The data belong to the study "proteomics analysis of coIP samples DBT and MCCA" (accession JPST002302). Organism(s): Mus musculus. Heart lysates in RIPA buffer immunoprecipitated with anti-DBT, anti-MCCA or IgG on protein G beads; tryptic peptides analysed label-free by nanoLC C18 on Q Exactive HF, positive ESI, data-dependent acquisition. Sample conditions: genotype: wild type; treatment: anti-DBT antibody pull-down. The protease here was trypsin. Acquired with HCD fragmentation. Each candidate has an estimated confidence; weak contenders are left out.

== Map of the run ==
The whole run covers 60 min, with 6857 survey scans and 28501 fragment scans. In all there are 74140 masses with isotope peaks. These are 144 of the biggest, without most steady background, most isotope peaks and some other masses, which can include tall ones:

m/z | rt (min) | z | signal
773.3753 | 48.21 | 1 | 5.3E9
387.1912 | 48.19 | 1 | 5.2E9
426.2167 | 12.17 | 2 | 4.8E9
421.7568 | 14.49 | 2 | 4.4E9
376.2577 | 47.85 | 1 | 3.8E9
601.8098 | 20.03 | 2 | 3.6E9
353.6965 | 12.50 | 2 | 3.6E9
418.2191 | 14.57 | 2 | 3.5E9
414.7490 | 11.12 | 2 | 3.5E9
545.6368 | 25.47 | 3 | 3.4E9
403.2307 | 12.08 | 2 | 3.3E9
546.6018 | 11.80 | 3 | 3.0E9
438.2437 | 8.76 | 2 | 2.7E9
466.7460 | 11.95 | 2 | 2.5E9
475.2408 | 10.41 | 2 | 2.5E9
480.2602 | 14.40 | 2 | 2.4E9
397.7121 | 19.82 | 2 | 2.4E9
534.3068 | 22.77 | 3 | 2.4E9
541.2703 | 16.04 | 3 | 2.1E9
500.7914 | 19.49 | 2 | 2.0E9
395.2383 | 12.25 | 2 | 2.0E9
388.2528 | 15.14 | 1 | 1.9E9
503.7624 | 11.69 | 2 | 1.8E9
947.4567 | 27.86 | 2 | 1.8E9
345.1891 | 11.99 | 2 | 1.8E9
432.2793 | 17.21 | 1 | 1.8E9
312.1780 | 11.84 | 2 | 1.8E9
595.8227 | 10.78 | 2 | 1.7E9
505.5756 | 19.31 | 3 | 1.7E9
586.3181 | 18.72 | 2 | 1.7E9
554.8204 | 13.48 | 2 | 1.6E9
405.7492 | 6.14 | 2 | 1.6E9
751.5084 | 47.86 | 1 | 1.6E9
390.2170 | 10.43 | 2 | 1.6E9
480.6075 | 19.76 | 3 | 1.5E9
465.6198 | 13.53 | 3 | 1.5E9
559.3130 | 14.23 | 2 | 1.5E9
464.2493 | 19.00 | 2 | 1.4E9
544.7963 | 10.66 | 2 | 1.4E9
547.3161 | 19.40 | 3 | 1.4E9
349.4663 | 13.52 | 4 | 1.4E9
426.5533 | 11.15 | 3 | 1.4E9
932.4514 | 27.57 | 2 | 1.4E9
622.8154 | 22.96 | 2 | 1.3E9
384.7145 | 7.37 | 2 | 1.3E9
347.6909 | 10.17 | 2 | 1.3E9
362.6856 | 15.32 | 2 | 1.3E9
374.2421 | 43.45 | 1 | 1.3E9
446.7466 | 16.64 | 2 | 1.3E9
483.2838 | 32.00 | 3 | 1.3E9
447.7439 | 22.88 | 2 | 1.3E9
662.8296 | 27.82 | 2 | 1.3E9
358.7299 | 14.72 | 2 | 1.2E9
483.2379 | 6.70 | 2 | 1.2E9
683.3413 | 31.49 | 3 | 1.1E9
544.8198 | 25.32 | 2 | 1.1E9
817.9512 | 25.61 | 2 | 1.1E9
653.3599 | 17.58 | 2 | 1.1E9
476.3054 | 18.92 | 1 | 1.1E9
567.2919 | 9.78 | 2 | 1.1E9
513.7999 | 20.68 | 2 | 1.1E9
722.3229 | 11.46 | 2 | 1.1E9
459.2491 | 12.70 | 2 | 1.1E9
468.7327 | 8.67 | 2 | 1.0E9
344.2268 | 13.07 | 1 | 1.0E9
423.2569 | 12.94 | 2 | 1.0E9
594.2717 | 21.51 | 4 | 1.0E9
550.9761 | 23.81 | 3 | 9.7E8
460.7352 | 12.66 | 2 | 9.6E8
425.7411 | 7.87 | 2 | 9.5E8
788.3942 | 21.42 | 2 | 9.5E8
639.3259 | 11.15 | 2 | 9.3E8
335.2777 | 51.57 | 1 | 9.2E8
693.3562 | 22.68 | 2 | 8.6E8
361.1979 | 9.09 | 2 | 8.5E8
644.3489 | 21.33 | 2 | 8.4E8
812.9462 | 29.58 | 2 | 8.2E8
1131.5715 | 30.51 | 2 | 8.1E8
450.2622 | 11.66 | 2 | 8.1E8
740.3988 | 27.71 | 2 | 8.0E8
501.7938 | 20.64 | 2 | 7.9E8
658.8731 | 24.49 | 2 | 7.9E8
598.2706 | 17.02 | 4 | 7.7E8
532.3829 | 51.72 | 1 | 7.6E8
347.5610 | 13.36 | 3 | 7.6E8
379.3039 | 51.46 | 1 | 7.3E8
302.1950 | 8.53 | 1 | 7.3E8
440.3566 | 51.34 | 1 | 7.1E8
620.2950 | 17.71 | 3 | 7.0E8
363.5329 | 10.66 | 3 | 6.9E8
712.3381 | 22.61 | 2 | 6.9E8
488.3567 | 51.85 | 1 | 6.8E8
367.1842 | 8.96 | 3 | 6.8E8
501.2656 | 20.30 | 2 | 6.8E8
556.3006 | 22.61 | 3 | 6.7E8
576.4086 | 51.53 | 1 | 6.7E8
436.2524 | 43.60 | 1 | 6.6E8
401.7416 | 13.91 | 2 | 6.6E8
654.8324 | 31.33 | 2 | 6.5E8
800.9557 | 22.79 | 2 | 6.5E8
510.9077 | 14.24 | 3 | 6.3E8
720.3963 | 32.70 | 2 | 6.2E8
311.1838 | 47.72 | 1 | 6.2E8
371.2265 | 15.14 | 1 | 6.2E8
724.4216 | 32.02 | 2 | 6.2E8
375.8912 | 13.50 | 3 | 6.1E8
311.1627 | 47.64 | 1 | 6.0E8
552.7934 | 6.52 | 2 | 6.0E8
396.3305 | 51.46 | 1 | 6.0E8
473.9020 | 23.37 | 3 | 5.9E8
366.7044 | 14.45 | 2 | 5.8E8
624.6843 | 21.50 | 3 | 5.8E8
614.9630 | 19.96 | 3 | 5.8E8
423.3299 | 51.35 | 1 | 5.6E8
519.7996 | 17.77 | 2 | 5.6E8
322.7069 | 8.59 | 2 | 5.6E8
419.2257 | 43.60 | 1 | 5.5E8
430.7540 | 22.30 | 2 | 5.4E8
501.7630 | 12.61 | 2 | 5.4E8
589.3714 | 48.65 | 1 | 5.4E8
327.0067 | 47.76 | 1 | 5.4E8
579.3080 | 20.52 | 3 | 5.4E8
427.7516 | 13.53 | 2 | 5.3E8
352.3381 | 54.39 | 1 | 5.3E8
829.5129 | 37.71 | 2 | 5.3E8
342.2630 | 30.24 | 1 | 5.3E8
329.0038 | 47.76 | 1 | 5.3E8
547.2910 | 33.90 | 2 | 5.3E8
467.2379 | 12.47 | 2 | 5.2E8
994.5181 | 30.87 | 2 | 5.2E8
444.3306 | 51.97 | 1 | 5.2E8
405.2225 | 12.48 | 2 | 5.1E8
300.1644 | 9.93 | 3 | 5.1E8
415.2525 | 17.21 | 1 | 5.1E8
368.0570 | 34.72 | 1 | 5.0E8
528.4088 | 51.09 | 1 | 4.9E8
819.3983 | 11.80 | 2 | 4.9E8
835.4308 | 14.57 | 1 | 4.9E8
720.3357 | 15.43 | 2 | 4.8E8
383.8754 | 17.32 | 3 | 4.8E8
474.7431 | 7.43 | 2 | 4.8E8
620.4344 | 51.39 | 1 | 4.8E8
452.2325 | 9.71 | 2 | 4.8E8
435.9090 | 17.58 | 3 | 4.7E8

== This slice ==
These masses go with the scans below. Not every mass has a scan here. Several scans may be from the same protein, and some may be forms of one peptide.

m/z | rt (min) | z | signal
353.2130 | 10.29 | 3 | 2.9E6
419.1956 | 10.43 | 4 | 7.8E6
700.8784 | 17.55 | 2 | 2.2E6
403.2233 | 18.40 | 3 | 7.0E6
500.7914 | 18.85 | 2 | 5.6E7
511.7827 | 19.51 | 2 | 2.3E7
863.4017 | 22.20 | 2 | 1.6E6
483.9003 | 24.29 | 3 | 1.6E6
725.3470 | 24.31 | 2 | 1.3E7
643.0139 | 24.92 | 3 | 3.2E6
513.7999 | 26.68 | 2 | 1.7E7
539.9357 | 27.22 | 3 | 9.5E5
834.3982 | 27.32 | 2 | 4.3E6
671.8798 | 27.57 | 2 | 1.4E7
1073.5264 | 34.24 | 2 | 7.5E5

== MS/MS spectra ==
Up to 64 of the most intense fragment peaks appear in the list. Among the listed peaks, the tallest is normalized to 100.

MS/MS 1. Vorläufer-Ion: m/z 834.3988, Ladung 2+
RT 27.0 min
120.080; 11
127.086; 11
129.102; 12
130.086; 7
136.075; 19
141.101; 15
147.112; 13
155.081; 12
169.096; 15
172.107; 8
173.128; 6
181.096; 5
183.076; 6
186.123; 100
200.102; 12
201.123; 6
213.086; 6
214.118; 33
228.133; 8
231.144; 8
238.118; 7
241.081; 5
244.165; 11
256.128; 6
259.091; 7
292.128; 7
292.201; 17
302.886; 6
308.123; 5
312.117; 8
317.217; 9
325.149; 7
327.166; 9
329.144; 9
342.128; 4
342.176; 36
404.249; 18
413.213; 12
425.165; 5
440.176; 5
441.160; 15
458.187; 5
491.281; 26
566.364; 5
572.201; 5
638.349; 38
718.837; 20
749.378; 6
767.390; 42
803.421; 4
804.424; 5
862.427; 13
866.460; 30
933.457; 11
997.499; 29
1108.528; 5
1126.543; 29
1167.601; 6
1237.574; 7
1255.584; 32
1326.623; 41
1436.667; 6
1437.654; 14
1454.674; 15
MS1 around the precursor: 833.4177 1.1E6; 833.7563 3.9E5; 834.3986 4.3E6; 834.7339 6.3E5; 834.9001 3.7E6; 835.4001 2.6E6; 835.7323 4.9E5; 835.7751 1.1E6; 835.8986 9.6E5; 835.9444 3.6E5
Leading candidate: NVQAEEMVEFSSGLK [high, 99%]
Peak annotations:
a2	186.12
y7	767.39
y12	1326.62
y6	638.35
b3	342.18
b2	214.12
y11	1255.58
y8	866.46
y9	997.50
y10	1126.54
y5	491.28
y13-H2O++	718.84
y4	404.25
y13	1454.67
y13-NH3	1437.65
y1	147.11
b4	413.21
y1-H2O	129.10
QA internal	200.10
Imm-F	120.08
QAE internal	329.14
y3	317.22
QA-CO internal	172.11
VQ internal	228.13
b3-NH3	325.15
y11-H2O	1237.57
EE internal	259.09
y1-NH3	130.09
y7-H2O	749.38
y13-H2O	1436.67
y10-H2O	1108.53
EE-H2O internal	241.08
QAEE internal	458.19

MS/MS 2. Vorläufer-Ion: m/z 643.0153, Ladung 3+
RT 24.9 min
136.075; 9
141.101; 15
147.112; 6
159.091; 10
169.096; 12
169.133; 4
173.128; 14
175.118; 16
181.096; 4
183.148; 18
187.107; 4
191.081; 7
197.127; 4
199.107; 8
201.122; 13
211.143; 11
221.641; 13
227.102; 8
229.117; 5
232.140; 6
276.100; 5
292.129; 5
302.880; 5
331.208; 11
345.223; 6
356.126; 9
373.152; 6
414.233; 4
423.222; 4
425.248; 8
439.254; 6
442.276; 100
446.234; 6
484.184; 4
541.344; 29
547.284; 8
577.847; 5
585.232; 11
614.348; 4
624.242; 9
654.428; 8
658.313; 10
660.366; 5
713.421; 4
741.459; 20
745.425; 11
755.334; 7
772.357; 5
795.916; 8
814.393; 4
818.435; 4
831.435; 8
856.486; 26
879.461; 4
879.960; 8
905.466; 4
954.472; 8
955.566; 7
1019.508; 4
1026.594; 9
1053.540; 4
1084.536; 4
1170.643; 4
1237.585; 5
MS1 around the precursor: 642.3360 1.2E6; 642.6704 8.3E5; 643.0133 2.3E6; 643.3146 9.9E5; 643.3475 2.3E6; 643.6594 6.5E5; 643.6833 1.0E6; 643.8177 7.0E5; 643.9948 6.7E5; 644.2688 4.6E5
Leading candidate: EPM(+15.99)QTGIKAVDSLVPIGR [medium, 75%] / EPM(+15.99)QTGLKAVDSLVPIGR [very low, 25%]
The I/L forms fit the peaks equally well.
Peak annotations under the best match:
y4	442.28
y5	541.34
y8	856.49
y7	741.46
PI-CO internal	183.15
y1	175.12
SL-CO internal	173.13
y4++	221.64
SL internal	201.12
PI internal	211.14
b5-H2O	585.23
b3-H2O	356.13
y10	1026.59
b9-H2O	954.47
y4-NH3	425.25
y6	654.43
a2	199.11
b2	227.10
b7-H2O	755.33
y3	345.22
PM(+15.99)Q internal	373.15
y2	232.14
M(+15.99)Q internal	276.10
y11++	577.85
VP internal	197.13
b4-H2O	484.18
y14++	713.42
b10-H2O	1053.54
VP-CO internal	169.13
KAVD internal	414.23

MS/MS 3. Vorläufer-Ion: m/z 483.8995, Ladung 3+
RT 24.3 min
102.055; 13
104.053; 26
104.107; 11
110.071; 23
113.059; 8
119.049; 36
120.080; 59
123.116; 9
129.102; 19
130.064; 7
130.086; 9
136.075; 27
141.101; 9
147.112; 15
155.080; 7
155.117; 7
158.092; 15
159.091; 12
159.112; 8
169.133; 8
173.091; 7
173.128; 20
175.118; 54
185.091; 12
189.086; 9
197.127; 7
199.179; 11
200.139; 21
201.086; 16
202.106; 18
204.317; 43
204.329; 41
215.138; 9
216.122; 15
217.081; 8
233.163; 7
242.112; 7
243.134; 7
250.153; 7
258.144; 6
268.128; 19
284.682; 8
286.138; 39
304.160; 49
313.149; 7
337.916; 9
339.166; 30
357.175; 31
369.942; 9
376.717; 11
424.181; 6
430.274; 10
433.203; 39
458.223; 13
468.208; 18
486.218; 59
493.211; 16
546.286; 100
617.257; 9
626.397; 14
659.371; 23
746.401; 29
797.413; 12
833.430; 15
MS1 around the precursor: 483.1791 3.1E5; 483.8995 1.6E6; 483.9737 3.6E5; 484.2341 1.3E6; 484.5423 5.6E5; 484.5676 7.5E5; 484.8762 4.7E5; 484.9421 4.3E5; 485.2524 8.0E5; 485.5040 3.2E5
Leading candidate: (+26.02)-TGTAEMSSILEER [fairly high, 90%]
Peak annotations:
y4	546.29
b5	486.22
y1	175.12
y2	304.16
y3	433.20
b3	286.14
b4	357.18
b4-H2O	339.17
y6	746.40
Imm-M	104.05
y5	659.37
b3-H2O	268.13
b5-H2O	468.21
AE internal	201.09
y7	833.43
y1-NH3	158.09
Imm-E	102.06
a5	458.22
b2	185.09
b6	617.26
LE-CO internal	215.14
TA internal	173.09
TA-H2O internal	155.08
LE internal	243.13
a3	258.14

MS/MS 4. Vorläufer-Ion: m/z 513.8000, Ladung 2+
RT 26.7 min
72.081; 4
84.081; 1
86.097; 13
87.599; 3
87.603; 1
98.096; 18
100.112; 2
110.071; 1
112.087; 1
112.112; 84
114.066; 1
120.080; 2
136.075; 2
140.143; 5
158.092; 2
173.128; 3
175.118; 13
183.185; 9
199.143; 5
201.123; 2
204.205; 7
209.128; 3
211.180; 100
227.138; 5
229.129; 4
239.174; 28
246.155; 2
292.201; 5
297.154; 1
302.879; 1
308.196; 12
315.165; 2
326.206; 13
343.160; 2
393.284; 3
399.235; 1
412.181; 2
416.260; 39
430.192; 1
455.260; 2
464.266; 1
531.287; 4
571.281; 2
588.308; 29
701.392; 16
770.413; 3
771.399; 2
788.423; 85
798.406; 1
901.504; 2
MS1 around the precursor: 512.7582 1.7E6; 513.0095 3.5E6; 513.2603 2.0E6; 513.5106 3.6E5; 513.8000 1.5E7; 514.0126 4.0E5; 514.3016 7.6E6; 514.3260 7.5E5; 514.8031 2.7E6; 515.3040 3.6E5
Leading candidate: (+26.02)-VLSIGDGIAR [fairly high, 85%]
Peak annotations:
a2	211.18
y8	788.42
y4	416.26
y6	588.31
b2	239.17
a1	98.10
y7	701.39
Imm-L/I	86.10
b3	326.21
y1	175.12
b3-H2O	308.20
Imm-V	72.08
y2-NH3	229.13
y5	531.29
LS-CO internal	173.13
y8-H2O	770.41
y6-NH3	571.28
y8-NH3	771.40
y2	246.16
y9	901.50
y1-NH3	158.09
IGDG internal	343.16
LS internal	201.12
y4-NH3	399.24
Imm-R-NH3	112.09

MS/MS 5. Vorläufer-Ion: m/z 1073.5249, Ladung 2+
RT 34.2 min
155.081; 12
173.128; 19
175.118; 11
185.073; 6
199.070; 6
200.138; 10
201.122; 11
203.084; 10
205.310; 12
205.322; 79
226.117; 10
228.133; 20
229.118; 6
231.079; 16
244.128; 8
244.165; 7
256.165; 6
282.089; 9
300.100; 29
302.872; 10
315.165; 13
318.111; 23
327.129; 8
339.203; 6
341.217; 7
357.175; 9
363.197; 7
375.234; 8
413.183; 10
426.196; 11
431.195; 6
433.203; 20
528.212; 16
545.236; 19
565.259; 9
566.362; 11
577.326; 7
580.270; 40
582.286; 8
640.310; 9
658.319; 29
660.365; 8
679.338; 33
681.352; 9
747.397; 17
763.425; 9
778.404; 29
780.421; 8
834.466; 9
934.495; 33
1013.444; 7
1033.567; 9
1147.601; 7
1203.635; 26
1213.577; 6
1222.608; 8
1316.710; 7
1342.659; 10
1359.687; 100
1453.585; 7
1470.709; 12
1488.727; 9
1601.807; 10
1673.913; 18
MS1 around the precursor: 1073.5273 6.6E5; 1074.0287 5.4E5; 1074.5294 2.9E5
Leading candidate: (+42.01)-GMSLNLEPDNVGVVVFGNDK [medium, 80%]
Peak annotations:
y13	1359.69
y5	580.27
y6	679.34
y9	934.50
y7	778.40
b3-H2O	300.10
b6	658.32
b3	318.11
y4	433.20
LN internal	228.13
SL-CO internal	173.13
b5	545.24
b2	231.08
b5-NH3	528.21
SLN internal	315.17
y14-H2O	1470.71
SL internal	201.12
PDNV internal	426.20
LN-CO internal	200.14
a2	203.08
y15	1601.81
y13-NH3	1342.66
b4-H2O	413.18
y10	1033.57
b6-H2O	640.31
y14	1488.73
NLE internal	357.18
y2-H2O	244.13
PDN internal	327.13
PDNVGV internal	582.29
LNL internal	341.22
y11	1147.60
b4	431.20
VGV internal	256.17

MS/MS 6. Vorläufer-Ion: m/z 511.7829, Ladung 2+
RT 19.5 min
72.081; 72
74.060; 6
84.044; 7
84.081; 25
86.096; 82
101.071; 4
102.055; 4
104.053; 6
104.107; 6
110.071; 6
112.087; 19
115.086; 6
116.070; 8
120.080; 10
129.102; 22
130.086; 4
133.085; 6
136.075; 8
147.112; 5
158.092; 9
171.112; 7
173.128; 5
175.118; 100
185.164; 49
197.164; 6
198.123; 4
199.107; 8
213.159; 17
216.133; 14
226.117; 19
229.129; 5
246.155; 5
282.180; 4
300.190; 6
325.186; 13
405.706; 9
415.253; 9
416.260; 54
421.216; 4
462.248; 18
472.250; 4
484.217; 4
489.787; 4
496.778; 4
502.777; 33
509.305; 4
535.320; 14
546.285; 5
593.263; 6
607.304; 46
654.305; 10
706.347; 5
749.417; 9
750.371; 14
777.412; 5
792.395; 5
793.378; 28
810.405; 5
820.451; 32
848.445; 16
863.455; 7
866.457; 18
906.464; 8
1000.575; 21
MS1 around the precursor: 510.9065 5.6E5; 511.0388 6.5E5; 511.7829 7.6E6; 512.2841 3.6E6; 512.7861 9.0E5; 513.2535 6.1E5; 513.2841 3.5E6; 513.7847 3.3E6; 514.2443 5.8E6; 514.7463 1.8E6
Against scan 4, the neutral mass is about 4.03 Da lighter. Recurring here: that scan's y1, y2 and y4.
Leading candidate: VLSIGDGIAR plus a sodium ion in place of a proton (+21.982 Da), site not determined [fairly high, 90%]
Peak annotations:
y1	175.12
Imm-L/I	86.10
Imm-V	72.08
y4	416.26
a2	185.16
b6	607.30
prec-H2O++	502.78
a9	820.45
y8-NH3	793.38
Imm-R-NH3	112.09
y9++	462.25
b2	213.16
b9	848.45
y1-NH3	158.09
y8++	405.71
a8	749.42
y9-NH3	906.46
IG internal	171.11
y6-NH3	593.26
b3	300.19
y8-H2O	792.40
y7-NH3	706.35
y2-NH3	229.13
y2	246.16
b8	777.41
y8	810.41
b3-H2O	282.18

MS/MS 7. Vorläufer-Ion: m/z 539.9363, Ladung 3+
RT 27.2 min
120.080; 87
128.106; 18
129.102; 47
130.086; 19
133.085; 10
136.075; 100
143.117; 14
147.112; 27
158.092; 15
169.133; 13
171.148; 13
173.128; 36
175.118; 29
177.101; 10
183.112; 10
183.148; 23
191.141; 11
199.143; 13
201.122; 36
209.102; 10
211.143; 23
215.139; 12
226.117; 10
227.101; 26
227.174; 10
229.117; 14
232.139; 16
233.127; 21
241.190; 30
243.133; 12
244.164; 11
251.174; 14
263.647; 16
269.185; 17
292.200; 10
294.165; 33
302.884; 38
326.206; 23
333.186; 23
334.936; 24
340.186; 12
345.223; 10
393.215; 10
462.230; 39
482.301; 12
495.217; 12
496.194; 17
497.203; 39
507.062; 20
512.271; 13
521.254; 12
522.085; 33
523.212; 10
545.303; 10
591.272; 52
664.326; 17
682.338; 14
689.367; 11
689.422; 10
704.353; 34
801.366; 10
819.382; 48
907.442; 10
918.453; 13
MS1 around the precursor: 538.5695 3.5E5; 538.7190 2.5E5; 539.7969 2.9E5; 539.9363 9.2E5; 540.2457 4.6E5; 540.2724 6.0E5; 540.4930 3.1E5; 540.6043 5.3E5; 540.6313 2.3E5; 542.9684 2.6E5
Leading candidate: (+42.01)-ILGADTSVDLEETGR [medium, 75%]
Peak annotations:
y5	591.27
y7	819.38
y4	462.23
y6	704.35
a2	241.19
y1	175.12
b3	326.21
y3	333.19
a1	128.11
b2	269.19
y2	232.14
y1-NH3	158.09
b2-H2O	251.17
b7-H2O	682.34
y8	918.45
b5	512.27
y7-H2O	801.37

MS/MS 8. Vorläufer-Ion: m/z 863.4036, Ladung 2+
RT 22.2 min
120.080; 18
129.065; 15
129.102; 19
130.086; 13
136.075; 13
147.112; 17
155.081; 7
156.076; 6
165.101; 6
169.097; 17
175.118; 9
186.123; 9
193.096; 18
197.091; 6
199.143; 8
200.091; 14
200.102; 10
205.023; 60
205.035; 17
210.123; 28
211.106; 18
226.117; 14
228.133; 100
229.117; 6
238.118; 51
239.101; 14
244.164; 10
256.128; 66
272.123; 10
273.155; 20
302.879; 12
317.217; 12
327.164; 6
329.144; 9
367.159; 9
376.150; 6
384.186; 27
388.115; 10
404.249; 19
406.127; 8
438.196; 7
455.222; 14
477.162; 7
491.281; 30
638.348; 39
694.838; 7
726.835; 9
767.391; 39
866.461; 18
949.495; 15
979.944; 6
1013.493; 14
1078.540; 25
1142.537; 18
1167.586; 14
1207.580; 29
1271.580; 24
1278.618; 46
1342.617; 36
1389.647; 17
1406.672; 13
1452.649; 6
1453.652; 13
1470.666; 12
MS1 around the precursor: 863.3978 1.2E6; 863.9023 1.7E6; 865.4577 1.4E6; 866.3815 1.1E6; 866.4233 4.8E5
Leading candidate: (+42.01)-NVQAEEM(+15.99)VEFSSGLK [very low, 25%]
Peak annotations:
a2	228.13
b2	256.13
b2-H2O	238.12
y12-CH4SO	1278.62
y7	767.39
y6	638.35
y12	1342.62
y5	491.28
y11-CH4SO	1207.58
b3	384.19
y10-CH4SO	1078.54
y11	1271.58
y1-H2O	129.10
y4	404.25
y8	866.46
VE-H2O internal	211.11
y10	1142.54
Imm-F	120.08
y1	147.11
y9-CH4SO	949.50
a1	129.07
b2-NH3	239.10
y9	1013.49
b4	455.22
y13-CH4SO	1406.67
y13-NH3	1453.65
y1-NH3	130.09
y13	1470.67
y3	317.22
EEM(+15.99)-H2O internal	388.12
QA internal	200.10
b3-NH3	367.16
QAE internal	329.14
y13-H2O++	726.84
EEM(+15.99) internal	406.13
b4-NH3	438.20
AEEM(+15.99) internal	477.16
EM(+15.99)V internal	376.15
VE internal	229.12
y13-H2O	1452.65

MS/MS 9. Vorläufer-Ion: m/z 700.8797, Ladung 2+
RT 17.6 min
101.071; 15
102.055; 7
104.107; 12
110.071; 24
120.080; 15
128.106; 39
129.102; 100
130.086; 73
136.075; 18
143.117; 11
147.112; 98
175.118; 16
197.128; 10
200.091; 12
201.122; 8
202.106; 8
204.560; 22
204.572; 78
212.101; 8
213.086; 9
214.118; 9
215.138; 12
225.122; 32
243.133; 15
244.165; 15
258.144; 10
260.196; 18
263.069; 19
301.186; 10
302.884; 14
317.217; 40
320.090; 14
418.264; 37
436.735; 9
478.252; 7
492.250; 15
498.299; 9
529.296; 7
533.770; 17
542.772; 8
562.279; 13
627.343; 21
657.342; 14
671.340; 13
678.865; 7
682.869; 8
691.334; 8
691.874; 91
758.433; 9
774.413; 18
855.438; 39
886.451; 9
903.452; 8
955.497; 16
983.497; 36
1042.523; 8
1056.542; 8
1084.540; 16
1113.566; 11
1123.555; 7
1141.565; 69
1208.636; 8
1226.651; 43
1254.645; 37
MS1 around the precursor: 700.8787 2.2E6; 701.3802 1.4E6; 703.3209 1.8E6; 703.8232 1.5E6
Leading candidate: (+42.01)-ISVREPMQTGIK [fairly high, 85%]
Peak annotations:
y1-H2O	129.10
y1	147.11
prec-H2O++	691.87
y1-NH3	130.09
b10	1141.57
a11	1226.65
y3	317.22
b7	855.44
a1	128.11
y4	418.26
b11	1254.65
b8	983.50
b2-H2O	225.12
b5	627.34
y2	260.20
y7	774.41
b9-H2O++	533.77
b9	1084.54
a8	955.50
b2	243.13
b8++	492.25
Imm-Q	101.07
b10-H2O++	562.28
a2	215.14
a10	1113.57
b4	498.30
y8	903.45
a9	1056.54
y9-NH3	1042.52
b9++	542.77
y5-NH3	529.30
Imm-E	102.06
b10-H2O	1123.56

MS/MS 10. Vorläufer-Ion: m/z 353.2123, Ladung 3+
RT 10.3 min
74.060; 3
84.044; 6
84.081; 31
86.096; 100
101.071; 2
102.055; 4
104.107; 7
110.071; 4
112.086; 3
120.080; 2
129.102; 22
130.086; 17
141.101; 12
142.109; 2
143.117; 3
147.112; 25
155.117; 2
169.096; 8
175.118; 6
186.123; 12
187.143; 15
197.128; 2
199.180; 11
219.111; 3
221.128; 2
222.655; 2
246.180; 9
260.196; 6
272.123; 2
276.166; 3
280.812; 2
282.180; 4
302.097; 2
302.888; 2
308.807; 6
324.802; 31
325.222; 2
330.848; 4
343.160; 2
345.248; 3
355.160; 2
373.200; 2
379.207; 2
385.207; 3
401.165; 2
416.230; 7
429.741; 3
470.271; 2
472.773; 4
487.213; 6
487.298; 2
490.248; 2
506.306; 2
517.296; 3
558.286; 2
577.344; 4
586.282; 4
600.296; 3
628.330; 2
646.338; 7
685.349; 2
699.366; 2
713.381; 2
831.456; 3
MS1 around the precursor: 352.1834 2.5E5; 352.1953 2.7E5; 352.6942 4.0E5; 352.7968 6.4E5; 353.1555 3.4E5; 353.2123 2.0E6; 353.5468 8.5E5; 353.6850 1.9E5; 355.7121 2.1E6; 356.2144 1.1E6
Leading candidate: LIK(+57.02)EGDVVK [medium, 75%]
Peak annotations:
Imm-L/I	86.10
Imm-K-NH3	84.08
y1	147.11
y1-H2O	129.10
y1-NH3	130.09
a2	199.18
y2	246.18
y7++	416.23
y6	646.34
K(+57.02)EGD internal	487.21
Imm-E-H2O	84.04
y8++	472.77
Imm-E	102.06
y1++	74.06
y3	345.25
y5	517.30
y7	831.46
EGD internal	302.10
b6	713.38
y6-H2O	628.33
EGDV internal	401.17
GDV internal	272.12

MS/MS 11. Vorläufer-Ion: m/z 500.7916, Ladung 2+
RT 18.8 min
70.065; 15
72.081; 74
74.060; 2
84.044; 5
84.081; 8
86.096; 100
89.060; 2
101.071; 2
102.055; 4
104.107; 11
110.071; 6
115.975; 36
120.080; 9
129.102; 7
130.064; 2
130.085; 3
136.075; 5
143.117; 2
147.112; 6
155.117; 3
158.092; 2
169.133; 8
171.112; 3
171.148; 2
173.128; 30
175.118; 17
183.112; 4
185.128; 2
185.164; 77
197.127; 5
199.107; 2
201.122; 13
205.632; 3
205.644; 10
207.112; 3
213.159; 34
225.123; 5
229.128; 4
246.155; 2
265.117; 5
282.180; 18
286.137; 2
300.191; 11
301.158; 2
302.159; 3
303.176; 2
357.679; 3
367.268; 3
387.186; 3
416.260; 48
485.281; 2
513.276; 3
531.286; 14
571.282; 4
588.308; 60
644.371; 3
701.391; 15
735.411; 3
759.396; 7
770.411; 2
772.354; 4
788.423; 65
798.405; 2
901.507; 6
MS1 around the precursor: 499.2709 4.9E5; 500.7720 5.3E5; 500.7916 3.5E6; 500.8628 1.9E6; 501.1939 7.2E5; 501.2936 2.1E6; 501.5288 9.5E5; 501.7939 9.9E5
Relative to scan 6, this peptide measures about 21.98 Da lighter. Recurring here: scan 6's b2, b3, y1, y2 and y4. Moved by the same mass: scan 6's y8 to 788.42.
Leading candidate: VLSIGDGIAR [high, 99%]
Peak annotations:
Imm-L/I	86.10
a2	185.16
Imm-V	72.08
y8	788.42
y6	588.31
y4	416.26
b2	213.16
LS-CO internal	173.13
b3-H2O	282.18
y1	175.12
y7	701.39
y5	531.29
LS internal	201.12
b3	300.19
y9	901.51
LS-H2O internal	183.11
y2-NH3	229.13
y6-NH3	571.28
y5-H2O	513.28
IG internal	171.11
y2	246.16
y8-H2O	770.41
y1-NH3	158.09
IA internal	185.13
IG-CO internal	143.12
IGD internal	286.14

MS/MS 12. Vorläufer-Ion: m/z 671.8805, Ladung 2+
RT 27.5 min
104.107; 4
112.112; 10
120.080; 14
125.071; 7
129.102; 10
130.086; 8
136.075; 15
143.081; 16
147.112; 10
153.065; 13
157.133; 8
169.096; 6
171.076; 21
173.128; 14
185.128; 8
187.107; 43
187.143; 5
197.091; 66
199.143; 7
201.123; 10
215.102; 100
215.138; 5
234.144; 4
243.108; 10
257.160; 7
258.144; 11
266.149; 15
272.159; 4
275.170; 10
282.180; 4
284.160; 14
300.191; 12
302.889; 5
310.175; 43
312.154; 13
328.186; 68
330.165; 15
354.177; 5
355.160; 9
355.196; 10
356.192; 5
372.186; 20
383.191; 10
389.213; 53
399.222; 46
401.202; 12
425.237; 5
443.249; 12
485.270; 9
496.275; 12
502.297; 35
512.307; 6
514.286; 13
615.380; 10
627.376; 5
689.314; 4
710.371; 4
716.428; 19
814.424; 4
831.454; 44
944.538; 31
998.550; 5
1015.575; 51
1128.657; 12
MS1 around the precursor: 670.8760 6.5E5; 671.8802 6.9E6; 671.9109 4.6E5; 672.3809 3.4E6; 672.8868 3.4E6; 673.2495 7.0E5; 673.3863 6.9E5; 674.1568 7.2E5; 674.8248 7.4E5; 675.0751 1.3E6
Leading candidate: (+42.01)-TAIAIDTILNQK [fairly high, 90%]
Peak annotations:
b2	215.10
b3	328.19
b2-H2O	197.09
y3	389.21
y9	1015.58
b4	399.22
y7	831.45
a2	187.11
b3-H2O	310.18
y4	502.30
y8	944.54
y3-NH3	372.19
y6	716.43
IDT internal	330.17
IDT-H2O internal	312.15
a3	300.19
y10	1128.66
IDTI internal	443.25
AIDT internal	401.20
y2-NH3	258.14
y1-H2O	129.10
y2	275.17
y1	147.11
NQ internal	243.11
y5	615.38
y4-NH3	485.27
AI internal	185.13
AI-CO internal	157.13
y1-NH3	130.09
y2-H2O	257.16
b5	512.31
y9-NH3	998.55
LNQ internal	356.19
TI internal	215.14
TI-CO internal	187.14
b7-H2O	710.37
y7-NH3	814.42

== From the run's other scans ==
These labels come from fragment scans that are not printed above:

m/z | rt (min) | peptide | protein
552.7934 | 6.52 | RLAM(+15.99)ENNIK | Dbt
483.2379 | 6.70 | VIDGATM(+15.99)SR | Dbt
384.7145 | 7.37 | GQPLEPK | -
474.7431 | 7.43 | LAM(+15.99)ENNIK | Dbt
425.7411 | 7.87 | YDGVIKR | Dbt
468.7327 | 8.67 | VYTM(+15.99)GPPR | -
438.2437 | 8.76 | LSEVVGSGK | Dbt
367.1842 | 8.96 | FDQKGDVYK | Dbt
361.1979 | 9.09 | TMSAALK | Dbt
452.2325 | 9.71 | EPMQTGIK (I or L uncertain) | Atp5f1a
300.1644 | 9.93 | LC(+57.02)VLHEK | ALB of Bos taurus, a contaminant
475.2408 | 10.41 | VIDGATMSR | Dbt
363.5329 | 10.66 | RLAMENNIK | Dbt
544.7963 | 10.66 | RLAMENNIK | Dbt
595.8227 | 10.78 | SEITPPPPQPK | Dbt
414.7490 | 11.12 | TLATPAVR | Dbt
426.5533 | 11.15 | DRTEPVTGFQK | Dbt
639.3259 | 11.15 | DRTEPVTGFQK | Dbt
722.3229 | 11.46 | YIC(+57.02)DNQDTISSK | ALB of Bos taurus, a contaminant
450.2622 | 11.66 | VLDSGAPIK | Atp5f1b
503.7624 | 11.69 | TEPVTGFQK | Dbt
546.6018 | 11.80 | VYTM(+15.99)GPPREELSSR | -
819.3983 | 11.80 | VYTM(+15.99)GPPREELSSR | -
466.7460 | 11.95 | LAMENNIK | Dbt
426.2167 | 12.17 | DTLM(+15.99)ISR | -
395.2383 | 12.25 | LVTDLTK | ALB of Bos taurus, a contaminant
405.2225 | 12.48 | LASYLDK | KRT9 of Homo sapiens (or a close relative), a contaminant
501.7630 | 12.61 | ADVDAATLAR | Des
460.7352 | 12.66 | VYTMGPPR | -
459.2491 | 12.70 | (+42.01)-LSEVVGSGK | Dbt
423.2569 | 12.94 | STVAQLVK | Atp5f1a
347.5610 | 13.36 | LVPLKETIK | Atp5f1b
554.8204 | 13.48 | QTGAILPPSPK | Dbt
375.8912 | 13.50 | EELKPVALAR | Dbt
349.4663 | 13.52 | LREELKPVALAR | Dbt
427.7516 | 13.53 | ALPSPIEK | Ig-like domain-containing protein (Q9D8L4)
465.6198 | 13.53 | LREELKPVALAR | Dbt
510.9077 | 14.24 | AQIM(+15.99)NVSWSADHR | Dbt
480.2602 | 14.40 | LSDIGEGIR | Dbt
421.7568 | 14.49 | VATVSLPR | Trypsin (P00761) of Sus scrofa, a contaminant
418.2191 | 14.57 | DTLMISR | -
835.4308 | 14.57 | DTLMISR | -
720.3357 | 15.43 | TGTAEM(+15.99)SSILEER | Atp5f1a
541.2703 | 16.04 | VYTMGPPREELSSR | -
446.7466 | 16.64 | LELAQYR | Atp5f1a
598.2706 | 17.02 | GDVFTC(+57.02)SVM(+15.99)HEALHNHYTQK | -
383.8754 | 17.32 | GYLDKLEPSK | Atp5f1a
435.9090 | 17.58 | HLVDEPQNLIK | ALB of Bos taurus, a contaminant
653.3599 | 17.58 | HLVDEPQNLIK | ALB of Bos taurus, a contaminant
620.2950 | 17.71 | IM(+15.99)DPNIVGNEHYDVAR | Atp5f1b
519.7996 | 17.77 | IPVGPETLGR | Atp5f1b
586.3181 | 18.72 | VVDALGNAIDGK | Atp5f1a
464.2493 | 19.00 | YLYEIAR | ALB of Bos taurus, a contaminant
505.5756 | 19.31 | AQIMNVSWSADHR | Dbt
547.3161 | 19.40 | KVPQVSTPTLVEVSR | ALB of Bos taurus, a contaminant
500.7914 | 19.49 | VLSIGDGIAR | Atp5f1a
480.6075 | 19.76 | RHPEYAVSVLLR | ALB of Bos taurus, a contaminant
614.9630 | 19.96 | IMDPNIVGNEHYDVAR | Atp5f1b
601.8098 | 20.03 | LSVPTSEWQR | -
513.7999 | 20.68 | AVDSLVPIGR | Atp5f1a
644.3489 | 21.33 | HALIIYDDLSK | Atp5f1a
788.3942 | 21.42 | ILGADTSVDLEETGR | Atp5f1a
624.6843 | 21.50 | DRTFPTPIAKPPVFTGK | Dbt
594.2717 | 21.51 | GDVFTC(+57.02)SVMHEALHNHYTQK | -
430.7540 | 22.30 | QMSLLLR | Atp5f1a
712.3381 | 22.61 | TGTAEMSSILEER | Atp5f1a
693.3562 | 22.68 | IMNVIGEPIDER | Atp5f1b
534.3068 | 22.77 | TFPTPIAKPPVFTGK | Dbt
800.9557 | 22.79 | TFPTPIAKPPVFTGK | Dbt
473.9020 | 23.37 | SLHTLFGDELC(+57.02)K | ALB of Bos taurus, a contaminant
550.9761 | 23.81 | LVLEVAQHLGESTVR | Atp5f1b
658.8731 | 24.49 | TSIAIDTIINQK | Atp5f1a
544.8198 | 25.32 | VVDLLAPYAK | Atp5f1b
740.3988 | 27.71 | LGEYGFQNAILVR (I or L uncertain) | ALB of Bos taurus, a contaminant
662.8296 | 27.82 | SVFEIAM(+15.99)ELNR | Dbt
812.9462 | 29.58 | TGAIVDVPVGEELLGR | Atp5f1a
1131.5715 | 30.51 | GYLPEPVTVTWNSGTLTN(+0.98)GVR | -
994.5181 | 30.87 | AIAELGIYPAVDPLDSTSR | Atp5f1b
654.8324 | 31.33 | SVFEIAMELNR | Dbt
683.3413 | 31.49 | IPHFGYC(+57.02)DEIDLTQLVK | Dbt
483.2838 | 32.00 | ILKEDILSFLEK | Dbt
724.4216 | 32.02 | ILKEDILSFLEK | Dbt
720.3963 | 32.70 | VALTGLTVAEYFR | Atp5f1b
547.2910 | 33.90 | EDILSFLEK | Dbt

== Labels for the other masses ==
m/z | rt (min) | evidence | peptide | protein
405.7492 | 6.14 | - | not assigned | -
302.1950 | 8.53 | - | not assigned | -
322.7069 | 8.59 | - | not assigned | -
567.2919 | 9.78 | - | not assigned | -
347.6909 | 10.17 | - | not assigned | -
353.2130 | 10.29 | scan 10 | LIK(+57.02)EGDVVK (uncertain) | Atp5f1a, if the peptide is right
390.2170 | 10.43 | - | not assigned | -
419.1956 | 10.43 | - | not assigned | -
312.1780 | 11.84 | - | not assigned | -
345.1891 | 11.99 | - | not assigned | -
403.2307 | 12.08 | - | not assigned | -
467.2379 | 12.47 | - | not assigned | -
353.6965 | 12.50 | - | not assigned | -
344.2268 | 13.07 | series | probably a PEG-type polymer or detergent, one of a series with steps of C2H4O | -
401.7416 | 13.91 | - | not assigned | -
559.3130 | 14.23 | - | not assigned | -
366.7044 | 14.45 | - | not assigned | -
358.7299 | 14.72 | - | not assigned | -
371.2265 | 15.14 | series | probably a PEG-type polymer or detergent, one of a series with steps of C2H4O | -
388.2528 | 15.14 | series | probably a PEG-type polymer or detergent, one of a series with steps of C2H4O | -
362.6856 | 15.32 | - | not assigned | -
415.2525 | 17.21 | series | probably a PEG-type polymer or detergent, one of a series with steps of C2H4O | -
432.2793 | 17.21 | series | probably a PEG-type polymer or detergent, one of a series with steps of C2H4O | -
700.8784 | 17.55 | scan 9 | (+42.01)-ISVREPMQTGIK | Atp5f1a
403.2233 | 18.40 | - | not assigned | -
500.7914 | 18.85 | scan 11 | VLSIGDGIAR | Atp5f1a
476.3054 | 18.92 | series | probably a PEG-type polymer or detergent, one of a series with steps of C2H4O | -
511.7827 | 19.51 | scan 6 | VLSIGDGIAR + a sodium ion in place of a proton (+21.982 Da) (site open) | Atp5f1a
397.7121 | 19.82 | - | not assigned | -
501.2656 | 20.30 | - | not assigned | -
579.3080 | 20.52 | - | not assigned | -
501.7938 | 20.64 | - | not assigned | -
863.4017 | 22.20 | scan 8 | (+42.01)-NVQAEEM(+15.99)VEFSSGLK (only a guess) | Atp5f1a, if the peptide is right
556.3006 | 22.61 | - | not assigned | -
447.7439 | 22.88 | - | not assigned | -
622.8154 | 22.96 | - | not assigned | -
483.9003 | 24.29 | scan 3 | (+26.02)-TGTAEMSSILEER | Atp5f1a
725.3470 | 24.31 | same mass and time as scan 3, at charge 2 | (+26.02)-TGTAEMSSILEER | Atp5f1a
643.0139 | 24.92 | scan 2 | EPM(+15.99)QTGIKAVDSLVPIGR (I or L uncertain) | Atp5f1a
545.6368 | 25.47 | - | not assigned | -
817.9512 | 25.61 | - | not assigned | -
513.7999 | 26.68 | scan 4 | (+26.02)-VLSIGDGIAR | Atp5f1a
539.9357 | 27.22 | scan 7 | (+42.01)-ILGADTSVDLEETGR (uncertain) | Atp5f1a, if the peptide is right
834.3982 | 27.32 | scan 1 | NVQAEEMVEFSSGLK | Atp5f1a
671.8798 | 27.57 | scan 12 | (+42.01)-TAIAIDTILNQK | a variant or close relative of Atp5f1a
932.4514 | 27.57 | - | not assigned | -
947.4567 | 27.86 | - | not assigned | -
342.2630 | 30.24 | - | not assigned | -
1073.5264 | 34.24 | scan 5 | (+42.01)-GMSLNLEPDNVGVVVFGNDK (uncertain) | Atp5f1a, if the peptide is right
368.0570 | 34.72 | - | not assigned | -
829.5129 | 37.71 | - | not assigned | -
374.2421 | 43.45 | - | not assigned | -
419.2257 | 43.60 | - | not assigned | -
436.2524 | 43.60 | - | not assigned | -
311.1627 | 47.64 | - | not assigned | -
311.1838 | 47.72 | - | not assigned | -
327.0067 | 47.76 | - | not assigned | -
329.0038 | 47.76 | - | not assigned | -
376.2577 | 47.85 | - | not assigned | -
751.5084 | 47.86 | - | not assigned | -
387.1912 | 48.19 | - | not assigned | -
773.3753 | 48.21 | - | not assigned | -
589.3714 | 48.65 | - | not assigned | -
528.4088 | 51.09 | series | probably a PEG-type polymer or detergent, one of a series with steps of C2H4O | -
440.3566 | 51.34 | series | probably a PEG-type polymer or detergent, one of a series with steps of C2H4O | -
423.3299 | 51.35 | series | probably a PEG-type polymer or detergent, one of a series with steps of C2H4O | -
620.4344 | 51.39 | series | probably a PEG-type polymer or detergent, one of a series with steps of C2H4O | -
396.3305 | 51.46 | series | probably a PEG-type polymer or detergent, one of a series with steps of C2H4O | -
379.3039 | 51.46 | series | probably a PEG-type polymer or detergent, one of a series with steps of C2H4O | -
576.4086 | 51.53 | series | probably a PEG-type polymer or detergent, one of a series with steps of C2H4O | -
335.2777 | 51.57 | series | probably a PEG-type polymer or detergent, one of a series with steps of C2H4O | -
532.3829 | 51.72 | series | probably a PEG-type polymer or detergent, one of a series with steps of C2H4O | -
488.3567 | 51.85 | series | probably a PEG-type polymer or detergent, one of a series with steps of C2H4O | -
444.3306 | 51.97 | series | probably a PEG-type polymer or detergent, one of a series with steps of C2H4O | -
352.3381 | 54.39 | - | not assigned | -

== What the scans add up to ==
- Scans 1, 2, 3, 4, 6, 9, 11 and 12: 6 peptides of ATP synthase F(1) complex subunit alpha, mitochondrial (Atp5f1a, Q03265) or of its close relatives. Scans 5, 7, 8 and 10 may belong here too.